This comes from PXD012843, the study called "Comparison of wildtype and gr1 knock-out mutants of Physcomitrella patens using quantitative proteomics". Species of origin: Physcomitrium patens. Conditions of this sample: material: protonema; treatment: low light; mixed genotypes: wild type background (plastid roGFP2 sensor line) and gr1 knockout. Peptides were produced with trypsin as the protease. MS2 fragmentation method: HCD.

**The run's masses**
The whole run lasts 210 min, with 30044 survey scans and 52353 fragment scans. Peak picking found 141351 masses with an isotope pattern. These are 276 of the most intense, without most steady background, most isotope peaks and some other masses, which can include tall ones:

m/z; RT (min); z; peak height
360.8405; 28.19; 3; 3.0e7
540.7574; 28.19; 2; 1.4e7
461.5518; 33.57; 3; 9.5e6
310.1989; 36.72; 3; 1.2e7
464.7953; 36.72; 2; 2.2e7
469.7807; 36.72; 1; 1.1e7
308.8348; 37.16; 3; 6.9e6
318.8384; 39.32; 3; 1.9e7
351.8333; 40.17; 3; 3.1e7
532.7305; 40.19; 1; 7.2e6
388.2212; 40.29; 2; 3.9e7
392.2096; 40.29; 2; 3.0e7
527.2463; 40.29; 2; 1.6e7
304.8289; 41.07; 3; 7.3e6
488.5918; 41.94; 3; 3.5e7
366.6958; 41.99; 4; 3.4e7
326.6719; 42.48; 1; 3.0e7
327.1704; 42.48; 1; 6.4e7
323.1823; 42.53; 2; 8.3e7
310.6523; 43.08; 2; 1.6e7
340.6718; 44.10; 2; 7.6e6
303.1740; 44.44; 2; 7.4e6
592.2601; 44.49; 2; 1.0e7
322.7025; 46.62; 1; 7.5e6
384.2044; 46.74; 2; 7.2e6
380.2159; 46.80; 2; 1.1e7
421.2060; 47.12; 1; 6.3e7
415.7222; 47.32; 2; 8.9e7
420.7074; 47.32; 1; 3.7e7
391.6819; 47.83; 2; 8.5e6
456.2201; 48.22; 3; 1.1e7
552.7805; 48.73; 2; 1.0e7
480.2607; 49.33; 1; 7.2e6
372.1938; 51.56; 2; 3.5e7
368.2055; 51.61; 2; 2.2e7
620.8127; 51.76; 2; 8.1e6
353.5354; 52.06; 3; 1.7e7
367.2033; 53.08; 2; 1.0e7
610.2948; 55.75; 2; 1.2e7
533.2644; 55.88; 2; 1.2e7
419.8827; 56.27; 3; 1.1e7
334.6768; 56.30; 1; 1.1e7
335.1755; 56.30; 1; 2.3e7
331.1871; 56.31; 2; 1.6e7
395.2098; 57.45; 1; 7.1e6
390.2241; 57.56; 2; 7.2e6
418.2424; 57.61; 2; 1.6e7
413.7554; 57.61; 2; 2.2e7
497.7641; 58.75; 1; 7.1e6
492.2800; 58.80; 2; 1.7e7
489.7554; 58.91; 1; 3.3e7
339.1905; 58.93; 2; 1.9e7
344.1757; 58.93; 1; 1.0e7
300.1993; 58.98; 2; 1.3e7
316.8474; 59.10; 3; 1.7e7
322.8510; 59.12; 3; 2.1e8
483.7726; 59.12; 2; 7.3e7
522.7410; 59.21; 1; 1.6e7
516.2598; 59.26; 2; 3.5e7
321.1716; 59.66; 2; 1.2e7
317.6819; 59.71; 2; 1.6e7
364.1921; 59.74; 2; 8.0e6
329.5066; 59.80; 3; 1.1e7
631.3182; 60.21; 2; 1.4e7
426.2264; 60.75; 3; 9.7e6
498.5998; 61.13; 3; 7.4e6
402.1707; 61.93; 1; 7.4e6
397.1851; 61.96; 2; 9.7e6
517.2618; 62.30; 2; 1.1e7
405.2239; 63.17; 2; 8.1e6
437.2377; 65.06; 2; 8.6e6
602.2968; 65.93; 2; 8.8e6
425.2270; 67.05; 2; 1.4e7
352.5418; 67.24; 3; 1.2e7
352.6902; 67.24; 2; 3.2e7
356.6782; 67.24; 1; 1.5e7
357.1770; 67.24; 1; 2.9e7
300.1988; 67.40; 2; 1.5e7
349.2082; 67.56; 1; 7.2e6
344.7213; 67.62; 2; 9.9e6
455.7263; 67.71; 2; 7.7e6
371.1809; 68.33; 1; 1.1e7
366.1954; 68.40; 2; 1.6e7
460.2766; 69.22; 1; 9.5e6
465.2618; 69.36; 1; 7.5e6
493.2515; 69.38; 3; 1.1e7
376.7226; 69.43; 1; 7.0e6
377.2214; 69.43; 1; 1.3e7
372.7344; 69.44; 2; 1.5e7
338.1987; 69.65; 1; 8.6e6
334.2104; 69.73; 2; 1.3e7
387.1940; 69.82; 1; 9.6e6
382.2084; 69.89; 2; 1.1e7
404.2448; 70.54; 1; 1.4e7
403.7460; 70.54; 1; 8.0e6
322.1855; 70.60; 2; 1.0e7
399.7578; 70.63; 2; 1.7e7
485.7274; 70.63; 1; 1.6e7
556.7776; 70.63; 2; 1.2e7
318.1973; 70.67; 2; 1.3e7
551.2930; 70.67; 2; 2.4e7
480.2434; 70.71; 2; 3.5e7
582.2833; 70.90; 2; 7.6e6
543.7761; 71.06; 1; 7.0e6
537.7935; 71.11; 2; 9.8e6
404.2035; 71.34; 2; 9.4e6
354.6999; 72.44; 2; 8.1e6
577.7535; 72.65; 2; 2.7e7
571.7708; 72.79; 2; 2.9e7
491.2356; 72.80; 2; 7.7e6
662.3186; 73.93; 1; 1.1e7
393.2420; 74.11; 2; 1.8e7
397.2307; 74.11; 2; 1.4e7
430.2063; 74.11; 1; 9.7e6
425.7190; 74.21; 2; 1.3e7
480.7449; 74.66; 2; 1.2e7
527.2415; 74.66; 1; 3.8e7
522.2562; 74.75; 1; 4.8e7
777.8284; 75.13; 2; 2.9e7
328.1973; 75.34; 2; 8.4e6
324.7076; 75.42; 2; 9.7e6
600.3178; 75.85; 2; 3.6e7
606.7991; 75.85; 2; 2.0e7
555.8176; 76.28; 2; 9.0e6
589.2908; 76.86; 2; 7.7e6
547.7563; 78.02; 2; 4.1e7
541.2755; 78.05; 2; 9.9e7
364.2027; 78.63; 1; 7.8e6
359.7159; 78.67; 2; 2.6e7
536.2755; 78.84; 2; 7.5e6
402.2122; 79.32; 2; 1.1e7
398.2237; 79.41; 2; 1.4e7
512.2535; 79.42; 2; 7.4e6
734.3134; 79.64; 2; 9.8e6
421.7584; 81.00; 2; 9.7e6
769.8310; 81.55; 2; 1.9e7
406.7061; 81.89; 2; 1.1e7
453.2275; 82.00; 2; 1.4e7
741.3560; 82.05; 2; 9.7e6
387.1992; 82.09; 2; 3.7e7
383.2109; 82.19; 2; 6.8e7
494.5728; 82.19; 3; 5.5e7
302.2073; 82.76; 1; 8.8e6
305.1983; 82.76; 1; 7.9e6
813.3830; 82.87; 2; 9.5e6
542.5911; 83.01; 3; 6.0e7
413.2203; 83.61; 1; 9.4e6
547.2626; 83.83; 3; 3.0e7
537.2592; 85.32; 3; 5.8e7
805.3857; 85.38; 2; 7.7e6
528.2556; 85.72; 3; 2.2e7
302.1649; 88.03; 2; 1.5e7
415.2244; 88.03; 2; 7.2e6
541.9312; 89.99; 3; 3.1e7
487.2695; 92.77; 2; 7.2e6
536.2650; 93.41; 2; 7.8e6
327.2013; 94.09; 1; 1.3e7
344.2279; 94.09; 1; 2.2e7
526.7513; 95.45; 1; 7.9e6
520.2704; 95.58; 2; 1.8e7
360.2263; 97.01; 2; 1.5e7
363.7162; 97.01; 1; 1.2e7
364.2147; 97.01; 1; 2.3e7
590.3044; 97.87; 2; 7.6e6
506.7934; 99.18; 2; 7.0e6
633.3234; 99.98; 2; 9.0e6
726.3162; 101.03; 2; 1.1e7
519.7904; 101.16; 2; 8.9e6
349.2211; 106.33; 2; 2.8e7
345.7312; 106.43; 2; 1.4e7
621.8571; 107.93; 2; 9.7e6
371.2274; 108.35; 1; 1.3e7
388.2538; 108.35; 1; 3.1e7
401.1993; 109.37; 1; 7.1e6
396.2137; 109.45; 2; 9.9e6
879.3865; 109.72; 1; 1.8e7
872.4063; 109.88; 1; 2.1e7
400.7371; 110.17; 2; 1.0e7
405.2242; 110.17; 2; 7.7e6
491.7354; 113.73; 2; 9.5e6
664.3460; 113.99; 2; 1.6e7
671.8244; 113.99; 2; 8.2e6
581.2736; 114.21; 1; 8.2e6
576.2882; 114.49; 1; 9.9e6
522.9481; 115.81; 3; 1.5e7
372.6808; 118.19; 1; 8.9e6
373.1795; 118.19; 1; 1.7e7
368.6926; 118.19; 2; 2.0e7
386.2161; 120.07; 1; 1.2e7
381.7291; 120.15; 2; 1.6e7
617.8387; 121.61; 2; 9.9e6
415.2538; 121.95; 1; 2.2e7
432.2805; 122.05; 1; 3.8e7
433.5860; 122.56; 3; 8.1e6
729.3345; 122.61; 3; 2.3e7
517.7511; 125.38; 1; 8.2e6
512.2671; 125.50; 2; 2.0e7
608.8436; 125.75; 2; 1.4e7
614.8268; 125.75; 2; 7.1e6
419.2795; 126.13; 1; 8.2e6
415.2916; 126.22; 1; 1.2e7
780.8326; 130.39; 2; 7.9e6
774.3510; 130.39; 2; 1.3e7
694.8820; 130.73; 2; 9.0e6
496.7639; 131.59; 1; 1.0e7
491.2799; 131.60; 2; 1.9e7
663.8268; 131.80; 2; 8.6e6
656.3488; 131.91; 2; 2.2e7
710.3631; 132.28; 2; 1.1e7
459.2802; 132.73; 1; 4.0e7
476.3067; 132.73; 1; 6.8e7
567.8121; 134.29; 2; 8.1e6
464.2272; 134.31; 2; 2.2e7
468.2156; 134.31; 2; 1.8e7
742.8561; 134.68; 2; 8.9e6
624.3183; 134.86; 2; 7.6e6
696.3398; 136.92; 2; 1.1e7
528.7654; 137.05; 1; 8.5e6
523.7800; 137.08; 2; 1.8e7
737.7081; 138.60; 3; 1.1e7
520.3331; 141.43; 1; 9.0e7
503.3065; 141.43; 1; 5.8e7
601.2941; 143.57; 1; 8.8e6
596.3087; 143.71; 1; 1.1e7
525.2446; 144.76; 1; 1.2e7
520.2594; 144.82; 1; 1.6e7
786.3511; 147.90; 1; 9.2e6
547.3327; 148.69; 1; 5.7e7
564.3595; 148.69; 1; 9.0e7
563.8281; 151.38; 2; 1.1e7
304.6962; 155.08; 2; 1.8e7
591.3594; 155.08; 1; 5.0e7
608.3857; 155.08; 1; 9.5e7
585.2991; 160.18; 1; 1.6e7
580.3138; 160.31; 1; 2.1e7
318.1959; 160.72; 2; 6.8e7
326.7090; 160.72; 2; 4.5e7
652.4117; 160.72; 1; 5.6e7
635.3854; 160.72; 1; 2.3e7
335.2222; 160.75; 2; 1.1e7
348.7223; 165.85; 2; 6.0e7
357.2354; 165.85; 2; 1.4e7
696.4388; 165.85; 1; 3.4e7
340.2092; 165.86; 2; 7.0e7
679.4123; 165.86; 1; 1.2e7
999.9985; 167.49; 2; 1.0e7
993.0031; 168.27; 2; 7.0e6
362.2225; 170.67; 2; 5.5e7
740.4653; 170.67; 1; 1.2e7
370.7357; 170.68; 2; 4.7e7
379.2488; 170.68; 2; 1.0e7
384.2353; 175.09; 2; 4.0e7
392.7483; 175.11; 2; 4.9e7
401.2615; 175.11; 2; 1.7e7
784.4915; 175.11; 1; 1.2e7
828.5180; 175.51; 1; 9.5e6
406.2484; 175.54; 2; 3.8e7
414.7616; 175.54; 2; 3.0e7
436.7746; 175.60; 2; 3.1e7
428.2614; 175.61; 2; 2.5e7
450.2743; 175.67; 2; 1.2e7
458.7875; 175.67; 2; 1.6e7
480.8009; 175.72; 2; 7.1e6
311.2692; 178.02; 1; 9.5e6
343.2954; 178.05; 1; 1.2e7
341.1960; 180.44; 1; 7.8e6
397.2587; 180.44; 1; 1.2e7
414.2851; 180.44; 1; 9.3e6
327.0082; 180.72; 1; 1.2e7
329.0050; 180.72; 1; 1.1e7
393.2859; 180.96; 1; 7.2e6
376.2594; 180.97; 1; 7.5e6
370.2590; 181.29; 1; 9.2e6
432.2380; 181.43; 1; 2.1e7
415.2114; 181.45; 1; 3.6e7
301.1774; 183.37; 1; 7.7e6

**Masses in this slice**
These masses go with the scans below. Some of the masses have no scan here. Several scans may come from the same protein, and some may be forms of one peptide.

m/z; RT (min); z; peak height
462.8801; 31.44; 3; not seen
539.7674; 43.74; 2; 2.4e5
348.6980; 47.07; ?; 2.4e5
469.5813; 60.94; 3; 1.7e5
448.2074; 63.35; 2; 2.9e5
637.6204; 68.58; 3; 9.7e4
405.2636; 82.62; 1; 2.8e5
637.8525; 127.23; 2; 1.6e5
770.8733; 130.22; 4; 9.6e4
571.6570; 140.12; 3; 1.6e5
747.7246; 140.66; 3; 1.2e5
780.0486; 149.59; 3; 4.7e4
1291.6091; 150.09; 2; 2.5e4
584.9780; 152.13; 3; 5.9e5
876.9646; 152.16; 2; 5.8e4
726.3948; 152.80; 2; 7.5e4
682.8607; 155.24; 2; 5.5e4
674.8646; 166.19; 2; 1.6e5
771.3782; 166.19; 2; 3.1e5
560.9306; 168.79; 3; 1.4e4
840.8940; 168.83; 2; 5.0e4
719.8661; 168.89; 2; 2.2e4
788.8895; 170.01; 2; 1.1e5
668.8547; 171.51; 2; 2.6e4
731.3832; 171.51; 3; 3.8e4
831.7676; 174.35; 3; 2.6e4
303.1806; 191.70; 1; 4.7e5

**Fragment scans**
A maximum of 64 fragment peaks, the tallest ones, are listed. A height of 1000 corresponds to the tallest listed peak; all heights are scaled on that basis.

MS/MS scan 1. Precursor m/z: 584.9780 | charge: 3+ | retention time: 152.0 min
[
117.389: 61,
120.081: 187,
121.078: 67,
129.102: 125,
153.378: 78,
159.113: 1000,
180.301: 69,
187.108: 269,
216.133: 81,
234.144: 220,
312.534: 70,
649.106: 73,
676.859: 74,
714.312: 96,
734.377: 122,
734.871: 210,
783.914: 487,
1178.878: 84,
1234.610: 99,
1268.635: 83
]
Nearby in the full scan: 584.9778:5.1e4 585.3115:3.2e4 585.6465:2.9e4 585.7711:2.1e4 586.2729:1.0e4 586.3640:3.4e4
Annotated peaks:
  234.144 y2
  676.859 y11++
  734.377 y12++
  783.914 y13++
  187.108 b2
  129.102 y1-H2O
  216.133 y2-H2O
  159.113 a2
  120.081 F immonium
Sequence: SVVDELRPEFTFVSK [90%]

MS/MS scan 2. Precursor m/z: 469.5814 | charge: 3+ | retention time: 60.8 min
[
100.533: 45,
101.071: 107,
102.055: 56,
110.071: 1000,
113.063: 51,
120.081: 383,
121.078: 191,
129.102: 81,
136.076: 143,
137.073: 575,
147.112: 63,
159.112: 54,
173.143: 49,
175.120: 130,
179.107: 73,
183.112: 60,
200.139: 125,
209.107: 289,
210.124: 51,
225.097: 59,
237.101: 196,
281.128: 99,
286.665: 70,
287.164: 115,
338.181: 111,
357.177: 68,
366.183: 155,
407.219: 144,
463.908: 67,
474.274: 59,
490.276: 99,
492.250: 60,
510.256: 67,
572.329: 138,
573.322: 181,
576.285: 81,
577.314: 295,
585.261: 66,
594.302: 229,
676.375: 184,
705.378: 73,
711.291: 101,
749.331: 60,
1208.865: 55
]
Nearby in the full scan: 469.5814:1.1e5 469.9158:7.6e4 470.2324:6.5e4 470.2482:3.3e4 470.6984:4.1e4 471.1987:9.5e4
Annotated peaks:
  175.120 y1
  490.276 y4
  577.314 y5
  676.375 y6
  407.219 y7++
  225.097 b2
  594.302 b6
  366.183 b7++
  576.285 b6-H2O
  357.177 b7-H2O++
  463.908 prec-NH3+++
  110.071 H immonium
  120.081 F immonium
Sequence: HSNLAAHVSPAFR [99%]

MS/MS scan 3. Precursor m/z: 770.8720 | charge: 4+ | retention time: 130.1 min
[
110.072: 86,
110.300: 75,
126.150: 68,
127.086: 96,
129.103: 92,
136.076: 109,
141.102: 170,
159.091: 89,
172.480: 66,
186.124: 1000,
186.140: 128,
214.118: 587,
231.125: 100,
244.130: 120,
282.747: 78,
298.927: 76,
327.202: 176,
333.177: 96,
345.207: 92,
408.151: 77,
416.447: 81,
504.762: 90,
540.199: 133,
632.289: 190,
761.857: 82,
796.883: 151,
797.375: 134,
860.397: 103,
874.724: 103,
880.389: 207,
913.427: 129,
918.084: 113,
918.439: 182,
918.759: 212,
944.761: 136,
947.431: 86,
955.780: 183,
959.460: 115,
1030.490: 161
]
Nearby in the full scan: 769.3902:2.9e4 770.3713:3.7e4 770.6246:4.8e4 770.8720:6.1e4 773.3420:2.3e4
Annotated peaks:
  333.177 y3
  632.289 y6
  860.397 y8
  959.460 y9
  1030.490 y10
  796.883 y15++
  880.389 y24+++
  918.084 y25+++
  955.780 y26+++
  214.118 b2
  327.202 b3
  129.103 y1-H2O
  947.431 b17-H2O++
  186.124 a2
  110.072 H immonium
  136.076 Y immonium
  159.091 W immonium
Sequence: NVIIWGNHSSSQYPDVNHAVIDSPDGEK picked at isotope +2 [85%]; alternatively none of these [15%]

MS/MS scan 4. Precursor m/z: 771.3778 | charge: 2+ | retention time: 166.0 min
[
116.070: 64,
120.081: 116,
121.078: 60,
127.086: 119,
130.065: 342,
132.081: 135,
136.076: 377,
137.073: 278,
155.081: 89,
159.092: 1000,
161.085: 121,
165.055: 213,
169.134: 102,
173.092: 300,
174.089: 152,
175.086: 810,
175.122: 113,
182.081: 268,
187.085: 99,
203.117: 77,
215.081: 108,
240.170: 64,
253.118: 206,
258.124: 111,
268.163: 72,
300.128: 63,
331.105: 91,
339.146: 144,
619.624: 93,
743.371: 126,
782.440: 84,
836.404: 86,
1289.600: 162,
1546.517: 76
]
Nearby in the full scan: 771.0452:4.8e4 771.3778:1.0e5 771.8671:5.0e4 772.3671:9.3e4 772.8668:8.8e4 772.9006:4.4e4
Annotated peaks: nothing assigned
Sequence: no confident match

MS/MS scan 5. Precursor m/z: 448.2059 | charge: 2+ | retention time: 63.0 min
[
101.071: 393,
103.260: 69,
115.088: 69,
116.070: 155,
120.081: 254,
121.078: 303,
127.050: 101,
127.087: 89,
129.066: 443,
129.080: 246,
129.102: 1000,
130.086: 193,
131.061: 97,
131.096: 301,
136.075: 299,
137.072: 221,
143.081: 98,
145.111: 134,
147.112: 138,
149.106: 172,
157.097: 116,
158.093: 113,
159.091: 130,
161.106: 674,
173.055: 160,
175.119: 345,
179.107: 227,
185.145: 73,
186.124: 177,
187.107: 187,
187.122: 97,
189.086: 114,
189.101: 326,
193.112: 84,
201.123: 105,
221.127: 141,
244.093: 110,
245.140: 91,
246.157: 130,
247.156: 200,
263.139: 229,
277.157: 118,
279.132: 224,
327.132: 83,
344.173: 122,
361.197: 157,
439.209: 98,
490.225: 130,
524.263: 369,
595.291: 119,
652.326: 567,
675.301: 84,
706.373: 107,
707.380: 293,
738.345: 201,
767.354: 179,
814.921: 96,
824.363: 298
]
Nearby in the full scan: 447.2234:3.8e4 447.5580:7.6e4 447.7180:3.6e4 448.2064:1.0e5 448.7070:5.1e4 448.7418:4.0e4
Annotated peaks:
  175.119 y1
  361.197 y2
  524.263 y3
  595.291 y4
  652.326 y5
  767.354 y6
  824.363 y7
  129.066 b2
  244.093 b3
  158.093 y1-NH3
  344.173 y2-NH3
  101.071 a2
  439.209 prec-H2O++
  136.075 Y immonium
  159.091 W immonium
Sequence: AGDGAYWR [99%]

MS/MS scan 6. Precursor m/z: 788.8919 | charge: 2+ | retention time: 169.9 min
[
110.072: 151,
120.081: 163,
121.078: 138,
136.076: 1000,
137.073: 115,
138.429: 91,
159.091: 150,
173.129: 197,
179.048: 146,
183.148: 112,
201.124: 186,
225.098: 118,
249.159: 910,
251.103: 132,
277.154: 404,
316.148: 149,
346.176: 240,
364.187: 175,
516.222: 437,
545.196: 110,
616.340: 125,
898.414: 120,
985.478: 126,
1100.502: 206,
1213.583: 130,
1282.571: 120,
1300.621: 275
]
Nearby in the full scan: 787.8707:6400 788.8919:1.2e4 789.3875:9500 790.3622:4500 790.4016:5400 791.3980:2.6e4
Annotated peaks:
  179.048 y1
  516.222 y4
  985.478 y9
  1100.502 y10
  1213.583 y11
  1300.621 y12
  277.154 b2
  364.187 b3
  346.176 b3-H2O
  249.159 a2
  173.129 internal SL-CO
  201.124 internal SL
  225.098 internal HS
  251.103 internal YS
  316.148 internal SLD
  110.072 H immonium
  136.076 Y immonium
Sequence: LYSLDAGDIIHSLC(cam) [90%]

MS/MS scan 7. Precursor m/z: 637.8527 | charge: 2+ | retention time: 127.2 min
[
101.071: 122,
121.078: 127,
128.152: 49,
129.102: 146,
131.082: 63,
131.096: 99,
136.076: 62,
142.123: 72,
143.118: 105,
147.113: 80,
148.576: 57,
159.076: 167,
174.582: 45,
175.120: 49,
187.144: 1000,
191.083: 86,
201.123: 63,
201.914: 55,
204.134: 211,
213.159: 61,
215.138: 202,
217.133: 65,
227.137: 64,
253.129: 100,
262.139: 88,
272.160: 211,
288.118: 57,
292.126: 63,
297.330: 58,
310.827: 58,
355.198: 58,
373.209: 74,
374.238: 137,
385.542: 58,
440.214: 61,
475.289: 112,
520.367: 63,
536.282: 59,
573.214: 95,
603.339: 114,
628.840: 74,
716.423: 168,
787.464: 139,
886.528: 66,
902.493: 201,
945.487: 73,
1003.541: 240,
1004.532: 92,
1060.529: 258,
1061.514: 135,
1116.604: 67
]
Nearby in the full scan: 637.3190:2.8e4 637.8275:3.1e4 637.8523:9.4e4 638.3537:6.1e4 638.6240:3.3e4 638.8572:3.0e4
Annotated peaks:
  147.113 y1
  204.134 y2
  374.238 y4
  475.289 y5
  603.339 y6
  716.423 y7
  787.464 y8
  902.493 y9
  1003.541 y10
  159.076 b2
  272.160 b3
  373.209 b4
  129.102 y1-H2O
  355.198 b4-H2O
  131.082 a2
  628.840 prec-H2O++
  288.118 internal TDA
  101.071 Q immonium
Sequence: TGLTDAIQTGIGK [99%]

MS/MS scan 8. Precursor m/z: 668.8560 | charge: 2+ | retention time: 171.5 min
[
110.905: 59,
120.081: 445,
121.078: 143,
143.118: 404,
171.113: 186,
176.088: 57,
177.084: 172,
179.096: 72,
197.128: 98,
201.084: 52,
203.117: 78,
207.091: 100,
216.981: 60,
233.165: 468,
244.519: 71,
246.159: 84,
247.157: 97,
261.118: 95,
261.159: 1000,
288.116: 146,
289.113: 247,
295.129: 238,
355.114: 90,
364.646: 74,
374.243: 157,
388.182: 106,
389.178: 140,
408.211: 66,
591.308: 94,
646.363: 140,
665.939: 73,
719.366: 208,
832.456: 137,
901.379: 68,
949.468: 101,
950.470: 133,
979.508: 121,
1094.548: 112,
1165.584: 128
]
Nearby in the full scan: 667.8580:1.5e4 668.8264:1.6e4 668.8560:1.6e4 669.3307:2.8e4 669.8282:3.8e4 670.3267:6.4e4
Annotated peaks:
  591.308 y5
  719.366 y6
  832.456 y7
  1094.548 y9
  1165.584 y10
  171.113 b2
  408.211 y7-NH3++
  143.118 a2
  120.081 F immonium
Sequence: GIADFLQEVTSR picked at isotope +1 [99%]

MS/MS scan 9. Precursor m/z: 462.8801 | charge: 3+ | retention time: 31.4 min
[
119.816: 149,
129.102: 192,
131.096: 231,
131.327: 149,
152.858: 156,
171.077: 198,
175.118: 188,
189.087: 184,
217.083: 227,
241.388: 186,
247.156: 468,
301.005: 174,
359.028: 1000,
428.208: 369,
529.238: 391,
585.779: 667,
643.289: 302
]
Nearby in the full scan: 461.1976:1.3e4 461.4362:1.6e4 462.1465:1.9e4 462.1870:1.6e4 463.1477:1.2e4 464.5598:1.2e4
Annotated peaks:
  175.118 y1
  428.208 y6++
  529.238 y8++
  585.779 y9++
  643.289 y10++
  217.083 b2
  189.087 a2
Sequence: TDISDEEREHR [99%]

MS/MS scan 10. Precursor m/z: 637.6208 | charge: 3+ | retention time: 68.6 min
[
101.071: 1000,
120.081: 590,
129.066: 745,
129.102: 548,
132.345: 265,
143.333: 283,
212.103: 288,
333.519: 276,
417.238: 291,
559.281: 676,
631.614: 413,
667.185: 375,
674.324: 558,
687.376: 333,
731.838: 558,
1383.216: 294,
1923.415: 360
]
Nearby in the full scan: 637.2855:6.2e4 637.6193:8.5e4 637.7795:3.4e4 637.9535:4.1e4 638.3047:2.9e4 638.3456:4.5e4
Annotated peaks:
  559.281 y5
  687.376 y6
  674.324 y12++
  731.838 y13++
  129.066 b2
  101.071 a2
  631.614 prec-NH3+++
  120.081 F immonium
Sequence: GAGDFDTAEETEKPGTER picked at isotope +1 [90%]

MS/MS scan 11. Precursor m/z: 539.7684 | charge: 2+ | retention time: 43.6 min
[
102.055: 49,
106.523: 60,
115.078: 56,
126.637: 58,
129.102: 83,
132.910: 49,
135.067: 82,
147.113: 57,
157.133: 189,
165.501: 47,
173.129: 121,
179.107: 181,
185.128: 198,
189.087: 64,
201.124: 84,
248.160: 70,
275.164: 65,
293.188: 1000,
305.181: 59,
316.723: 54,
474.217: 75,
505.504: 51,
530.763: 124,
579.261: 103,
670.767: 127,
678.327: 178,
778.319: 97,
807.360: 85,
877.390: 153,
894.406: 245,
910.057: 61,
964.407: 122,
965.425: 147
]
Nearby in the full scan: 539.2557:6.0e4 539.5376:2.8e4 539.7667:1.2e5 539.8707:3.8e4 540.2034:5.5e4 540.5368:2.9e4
Annotated peaks:
  147.113 y1
  248.160 y2
  579.261 y5
  678.327 y6
  807.360 y7
  894.406 y8
  965.425 y9
  185.128 b2
  129.102 y1-H2O
  474.217 y4-H2O
  157.133 a2
  530.763 prec-H2O++
  102.055 E immonium
Sequence: LASEVSDETK [99%]

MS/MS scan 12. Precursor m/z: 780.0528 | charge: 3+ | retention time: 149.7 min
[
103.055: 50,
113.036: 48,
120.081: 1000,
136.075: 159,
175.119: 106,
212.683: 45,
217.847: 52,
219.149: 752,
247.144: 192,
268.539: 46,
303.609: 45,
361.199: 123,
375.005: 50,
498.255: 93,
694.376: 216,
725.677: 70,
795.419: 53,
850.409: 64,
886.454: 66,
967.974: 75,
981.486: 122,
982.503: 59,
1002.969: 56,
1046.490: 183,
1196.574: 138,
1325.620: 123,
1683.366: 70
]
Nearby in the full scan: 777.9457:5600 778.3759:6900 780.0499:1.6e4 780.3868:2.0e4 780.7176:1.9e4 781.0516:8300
Annotated peaks:
  175.119 y1
  361.199 y2
  498.255 y3
  694.376 y5
  795.419 y6
  981.486 y8
  1196.574 y10
  1325.620 y11
  1002.969 y17++
  1046.490 y18++
  247.144 b2
  219.149 a2
  120.081 F immonium
  136.075 Y immonium
Sequence: FVSAYGQFLESQGETPVHWR [90%]

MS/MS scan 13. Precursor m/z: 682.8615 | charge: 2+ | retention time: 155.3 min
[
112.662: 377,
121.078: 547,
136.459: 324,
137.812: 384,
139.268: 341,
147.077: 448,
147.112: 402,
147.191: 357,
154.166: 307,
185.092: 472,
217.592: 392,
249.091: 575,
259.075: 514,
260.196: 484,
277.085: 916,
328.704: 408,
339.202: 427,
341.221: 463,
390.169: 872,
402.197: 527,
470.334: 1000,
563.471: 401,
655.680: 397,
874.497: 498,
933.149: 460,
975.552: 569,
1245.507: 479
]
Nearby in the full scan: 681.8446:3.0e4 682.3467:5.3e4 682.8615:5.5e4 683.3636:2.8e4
Annotated peaks:
  147.112 y1
  260.196 y2
  470.334 y4
  874.497 y8
  975.552 y9
  277.085 b2
  390.169 b3
  259.075 b2-H2O
  249.091 a2
Sequence: M(ox)ELTDAAFPLLK [99%]

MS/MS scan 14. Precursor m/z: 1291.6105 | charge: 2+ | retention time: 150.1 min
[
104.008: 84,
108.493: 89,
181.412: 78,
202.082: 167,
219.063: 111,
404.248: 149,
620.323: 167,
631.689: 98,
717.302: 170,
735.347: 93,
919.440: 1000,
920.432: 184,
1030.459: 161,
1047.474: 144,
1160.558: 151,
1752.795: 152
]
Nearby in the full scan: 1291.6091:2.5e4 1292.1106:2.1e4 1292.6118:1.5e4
Annotated peaks:
  404.248 y4
  620.323 y6
  735.347 y7
  919.440 y9
  202.082 b2
  717.302 b7
  1030.459 y10-NH3
Sequence: SNVETGEIAGTFESIQPSDTDLGSK [90%]

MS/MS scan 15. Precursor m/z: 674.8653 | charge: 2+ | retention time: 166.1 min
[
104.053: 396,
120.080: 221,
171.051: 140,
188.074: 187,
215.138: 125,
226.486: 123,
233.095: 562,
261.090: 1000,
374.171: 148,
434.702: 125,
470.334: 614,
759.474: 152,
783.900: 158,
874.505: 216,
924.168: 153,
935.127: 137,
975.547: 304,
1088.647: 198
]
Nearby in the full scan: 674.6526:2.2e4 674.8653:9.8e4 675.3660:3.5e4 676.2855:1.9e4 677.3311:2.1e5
Against scan 13, the neutral mass is about 15.99 Da lighter. Shared peaks include scan 13's y4, y8 and y9. Moved by the same mass: scan 13's b2 to 261.090, b3 to 374.171.
Annotated peaks:
  470.334 y4
  759.474 y7
  874.505 y8
  975.547 y9
  1088.647 y10
  261.090 b2
  374.171 b3
  233.095 a2
  215.138 internal LT
  104.053 M immonium
  120.080 F immonium
Sequence: MELTDAAFPLLK [90%]

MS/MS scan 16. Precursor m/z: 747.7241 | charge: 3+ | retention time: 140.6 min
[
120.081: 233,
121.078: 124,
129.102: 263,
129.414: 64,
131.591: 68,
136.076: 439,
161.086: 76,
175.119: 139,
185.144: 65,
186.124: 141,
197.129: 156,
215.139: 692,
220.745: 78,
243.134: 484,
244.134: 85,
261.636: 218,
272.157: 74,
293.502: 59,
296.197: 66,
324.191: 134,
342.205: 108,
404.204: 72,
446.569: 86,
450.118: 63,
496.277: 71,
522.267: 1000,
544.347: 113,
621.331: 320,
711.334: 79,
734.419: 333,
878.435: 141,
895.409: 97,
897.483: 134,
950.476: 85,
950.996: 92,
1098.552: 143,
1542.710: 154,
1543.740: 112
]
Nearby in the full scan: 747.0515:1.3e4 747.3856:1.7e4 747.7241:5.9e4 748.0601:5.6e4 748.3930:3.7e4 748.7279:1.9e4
Annotated peaks:
  175.119 y1
  522.267 y4
  261.636 y4++
  621.331 y5
  734.419 y6
  897.483 y7
  1098.552 y10
  950.476 y18++
  243.134 b2
  342.205 b3
  324.191 b3-H2O
  496.277 b5-H2O
  215.139 a2
  186.124 internal GK
  197.129 internal VP
  120.081 F immonium
  136.076 Y immonium
Sequence: ELVATGKPEAFGGSYLVPSYR [90%]

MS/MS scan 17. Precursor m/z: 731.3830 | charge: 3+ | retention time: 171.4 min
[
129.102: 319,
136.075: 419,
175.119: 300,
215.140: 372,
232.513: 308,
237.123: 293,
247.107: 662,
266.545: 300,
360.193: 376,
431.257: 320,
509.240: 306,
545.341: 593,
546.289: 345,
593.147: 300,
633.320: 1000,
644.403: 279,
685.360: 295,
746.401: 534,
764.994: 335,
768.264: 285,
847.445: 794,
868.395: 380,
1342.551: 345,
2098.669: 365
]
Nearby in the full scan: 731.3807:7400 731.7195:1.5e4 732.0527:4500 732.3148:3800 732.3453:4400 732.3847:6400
Annotated peaks:
  431.257 y4
  546.289 y5
  633.320 y6
  746.401 y7
  847.445 y8
  215.140 b2
  129.102 y1-H2O
  360.193 b3-H2O
  136.075 Y immonium
Sequence: LTYTLDEIEGPLTISN(deam)GNLK [90%]

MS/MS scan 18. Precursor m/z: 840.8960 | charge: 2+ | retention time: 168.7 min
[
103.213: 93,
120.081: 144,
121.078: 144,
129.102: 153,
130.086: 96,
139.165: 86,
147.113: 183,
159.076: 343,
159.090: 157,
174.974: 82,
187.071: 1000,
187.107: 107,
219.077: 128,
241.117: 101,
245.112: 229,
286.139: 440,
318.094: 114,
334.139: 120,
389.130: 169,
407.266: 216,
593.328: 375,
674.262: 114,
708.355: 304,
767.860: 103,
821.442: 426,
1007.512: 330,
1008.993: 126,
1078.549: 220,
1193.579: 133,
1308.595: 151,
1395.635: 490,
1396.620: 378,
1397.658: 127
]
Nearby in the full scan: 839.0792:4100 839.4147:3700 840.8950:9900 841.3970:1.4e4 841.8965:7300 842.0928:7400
Annotated peaks:
  147.113 y1
  407.266 y3
  593.328 y5
  708.355 y6
  821.442 y7
  1007.512 y8
  1078.549 y9
  1193.579 y10
  1308.595 y11
  1395.635 y12
  187.071 b2
  286.139 b3
  674.262 b7
  129.102 y1-H2O
  130.086 y1-NH3
  159.076 a2
  187.107 internal VS
  318.094 internal SDD
  334.139 internal GEF
  389.130 internal SDDA
  120.081 F immonium
  159.090 W immonium
Sequence: DAVSDDAWLDGEFIK [99%]

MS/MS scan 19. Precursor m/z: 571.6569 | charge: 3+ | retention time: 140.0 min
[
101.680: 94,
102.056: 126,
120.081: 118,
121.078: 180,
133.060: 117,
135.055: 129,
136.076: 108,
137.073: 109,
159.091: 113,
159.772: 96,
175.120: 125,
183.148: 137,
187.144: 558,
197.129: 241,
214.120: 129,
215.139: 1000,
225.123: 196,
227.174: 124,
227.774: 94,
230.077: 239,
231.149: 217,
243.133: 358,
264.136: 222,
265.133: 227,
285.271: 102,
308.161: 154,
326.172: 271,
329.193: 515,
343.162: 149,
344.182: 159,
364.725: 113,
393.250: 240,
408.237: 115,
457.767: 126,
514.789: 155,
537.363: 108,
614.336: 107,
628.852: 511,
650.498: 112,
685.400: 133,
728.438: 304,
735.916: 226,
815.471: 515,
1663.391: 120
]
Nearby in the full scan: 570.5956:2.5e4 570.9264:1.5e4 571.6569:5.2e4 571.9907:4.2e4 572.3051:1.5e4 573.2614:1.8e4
Annotated peaks:
  175.120 y1
  329.193 y3
  728.438 y7
  364.725 y7++
  815.471 y8
  408.237 y8++
  457.767 y9++
  514.789 y10++
  628.852 y12++
  685.400 y13++
  735.916 y14++
  243.133 b2
  344.182 b3
  225.123 b2-H2O
  326.172 b3-H2O
  102.056 a1
  215.139 a2
  214.120 internal NV
  227.174 internal IL
  230.077 internal DN
  343.162 internal LDN
Sequence: ELTILDNVSGTLKPGR [99%]

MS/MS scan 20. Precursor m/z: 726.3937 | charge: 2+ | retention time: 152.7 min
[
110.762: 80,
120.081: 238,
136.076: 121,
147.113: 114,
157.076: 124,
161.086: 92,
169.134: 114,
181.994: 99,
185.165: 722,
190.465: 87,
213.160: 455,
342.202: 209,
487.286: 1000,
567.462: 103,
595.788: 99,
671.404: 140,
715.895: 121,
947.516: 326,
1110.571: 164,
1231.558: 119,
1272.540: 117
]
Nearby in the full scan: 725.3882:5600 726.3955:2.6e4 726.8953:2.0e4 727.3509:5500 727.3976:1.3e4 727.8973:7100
Annotated peaks:
  147.113 y1
  487.286 y5
  671.404 y7
  947.516 y9
  1110.571 y10
  213.160 b2
  342.202 b3
  185.165 a2
  120.081 F immonium
  136.076 Y immonium
Sequence: LVEYFEAIPGVSK [99%]

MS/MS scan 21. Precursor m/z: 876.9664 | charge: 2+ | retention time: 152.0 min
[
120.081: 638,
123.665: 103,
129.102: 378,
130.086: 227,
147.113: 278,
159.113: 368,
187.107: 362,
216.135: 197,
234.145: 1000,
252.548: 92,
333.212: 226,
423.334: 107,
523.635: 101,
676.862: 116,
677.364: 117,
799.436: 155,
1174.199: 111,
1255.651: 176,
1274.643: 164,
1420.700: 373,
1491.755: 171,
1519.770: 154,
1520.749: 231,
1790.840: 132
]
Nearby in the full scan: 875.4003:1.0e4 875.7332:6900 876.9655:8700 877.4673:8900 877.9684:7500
The same neutral mass as scan 1, at another charge and at about the same time. Shared peaks include scan 1's b2, y2 and y11++.
Annotated peaks:
  147.113 y1
  234.145 y2
  333.212 y3
  676.862 y11++
  187.107 b2
  799.436 b7
  1420.700 b12
  1519.770 b13
  129.102 y1-H2O
  130.086 y1-NH3
  216.135 y2-H2O
  159.113 a2
  120.081 F immonium
  677.364 y11++ 13C
Sequence: SVVDELRPEFTFVSK [90%]

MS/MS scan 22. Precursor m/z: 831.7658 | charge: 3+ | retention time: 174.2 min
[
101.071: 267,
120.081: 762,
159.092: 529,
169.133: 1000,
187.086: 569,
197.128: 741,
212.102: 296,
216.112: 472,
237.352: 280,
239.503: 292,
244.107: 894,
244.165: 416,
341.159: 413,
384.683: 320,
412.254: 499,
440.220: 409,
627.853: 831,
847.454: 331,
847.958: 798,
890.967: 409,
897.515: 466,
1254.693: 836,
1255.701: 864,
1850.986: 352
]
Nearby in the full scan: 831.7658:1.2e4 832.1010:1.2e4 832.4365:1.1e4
Annotated peaks:
  244.165 y2
  412.254 y4
  897.515 y8
  1254.693 y11
  627.853 y11++
  847.454 y15++
  890.967 y16++
  244.107 b2
  341.159 b3
  216.112 a2
  169.133 internal PV-CO
  197.128 internal PV
  212.102 internal PN
  120.081 F immonium
  159.092 W immonium
  1255.701 y11 13C
Sequence: GWPVWSSPNVEPFLDEIKPAPK [90%]

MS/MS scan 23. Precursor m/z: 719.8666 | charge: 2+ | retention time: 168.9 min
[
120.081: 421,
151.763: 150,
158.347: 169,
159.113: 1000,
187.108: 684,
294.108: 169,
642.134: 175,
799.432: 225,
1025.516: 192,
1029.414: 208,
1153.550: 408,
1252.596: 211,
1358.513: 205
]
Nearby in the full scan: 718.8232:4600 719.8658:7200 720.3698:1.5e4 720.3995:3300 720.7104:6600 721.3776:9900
Annotated peaks:
  1153.550 y9
  187.108 b2
  799.432 b7
  1025.516 b9
  159.113 a2
  120.081 F immonium
Sequence: SVVDELRPEFTF [90%]

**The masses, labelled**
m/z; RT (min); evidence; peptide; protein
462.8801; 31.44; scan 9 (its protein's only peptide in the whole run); TDISDEEREHR; Uncharacterized protein (A0A2K1K302) (rests on one peptide)
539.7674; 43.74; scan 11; LASEVSDETK; ABC transporter domain-containing protein (A0A2K1J8K2)
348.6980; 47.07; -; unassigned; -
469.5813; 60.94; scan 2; HSNLAAHVSPAFR; Small ribosomal subunit protein uS17 N-terminal domain-containing protein (A9RQ30)
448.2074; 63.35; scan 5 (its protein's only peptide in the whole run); AGDGAYWR; threonine synthase (A0A2K1K7M9) (rests on one peptide)
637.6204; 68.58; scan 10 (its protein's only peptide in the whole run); GAGDFDTAEETEKPGTER picked at isotope +1; Uncharacterized protein (A0A2K1JCT9) (rests on one peptide)
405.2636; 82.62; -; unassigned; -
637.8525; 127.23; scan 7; TGLTDAIQTGIGK; accD
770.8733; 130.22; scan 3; NVIIWGNHSSSQYPDVNHAVIDSPDGEK picked at isotope +2; Malate dehydrogenase (A9TI25)
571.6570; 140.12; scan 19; ELTILDNVSGTLKPGR; ABC transporter domain-containing protein (A0A2K1J8K2)
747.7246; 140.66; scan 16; ELVATGKPEAFGGSYLVPSYR; 33 kDa subunit of oxygen evolving system of photosystem II (A0A2K1JMQ6)
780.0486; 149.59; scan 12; FVSAYGQFLESQGETPVHWR; glycerate dehydrogenase (A9RE03)
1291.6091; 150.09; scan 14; SNVETGEIAGTFESIQPSDTDLGSK; 33 kDa subunit of oxygen evolving system of photosystem II (A0A2K1JMQ6)
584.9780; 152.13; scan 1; SVVDELRPEFTFVSK; Uncharacterized protein (A9RL45)
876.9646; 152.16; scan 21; SVVDELRPEFTFVSK; Uncharacterized protein (A9RL45)
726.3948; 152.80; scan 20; LVEYFEAIPGVSK; ABC transporter domain-containing protein (A0A2K1J8K2)
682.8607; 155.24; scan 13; M(ox)ELTDAAFPLLK; Malate dehydrogenase (A9TI25)
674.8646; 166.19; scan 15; MELTDAAFPLLK; Malate dehydrogenase (A9TI25)
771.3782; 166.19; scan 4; unassigned; -
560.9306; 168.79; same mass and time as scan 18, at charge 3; DAVSDDAWLDGEFIK; Malate dehydrogenase (A9TI25)
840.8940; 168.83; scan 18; DAVSDDAWLDGEFIK; Malate dehydrogenase (A9TI25)
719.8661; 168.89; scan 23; SVVDELRPEFTF; Uncharacterized protein (A9RL45)
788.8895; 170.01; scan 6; LYSLDAGDIIHSLC(cam); Uncharacterized protein (A9RL45)
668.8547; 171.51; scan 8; GIADFLQEVTSR picked at isotope +1; ABC transporter domain-containing protein (A0A2K1J8K2)
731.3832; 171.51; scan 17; LTYTLDEIEGPLTISN(deam)GNLK; 33 kDa subunit of oxygen evolving system of photosystem II (A0A2K1JMQ6)
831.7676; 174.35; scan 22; GWPVWSSPNVEPFLDEIKPAPK; glycerate dehydrogenase (A9RE03)
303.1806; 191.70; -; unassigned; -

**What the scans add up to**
- Scans 1, 6, 21 and 23: 3 peptides of Uncharacterized protein (LOC112293687, A9RL45). These scans cover residues 228-241 and 266-280 of its 316 residues.
- Scans 3, 13, 15 and 18: 3 peptides of Malate dehydrogenase (LOC112273839, A9TI25). These scans cover residues 56-67, 181-208 and 212-226 of its 333 residues.
- Scans 8, 11, 19 and 20: 4 peptides of ABC transporter domain-containing protein (LOC112293872, A0A2K1J8K2). These scans cover residues 203-218, 467-478, 1027-1036 and 1157-1169 of its 1515 residues.
- Scans 12 and 22: 2 peptides of glycerate dehydrogenase (LOC112294925, A9RE03). These scans cover residues 207-226 and 347-368 of its 385 residues.
- Scans 14, 16 and 17: 3 peptides of 33 kDa subunit of oxygen evolving system of photosystem II (LOC112290635, A0A2K1JMQ6). These scans cover residues 162-181, 211-231 and 286-310 of its 326 residues.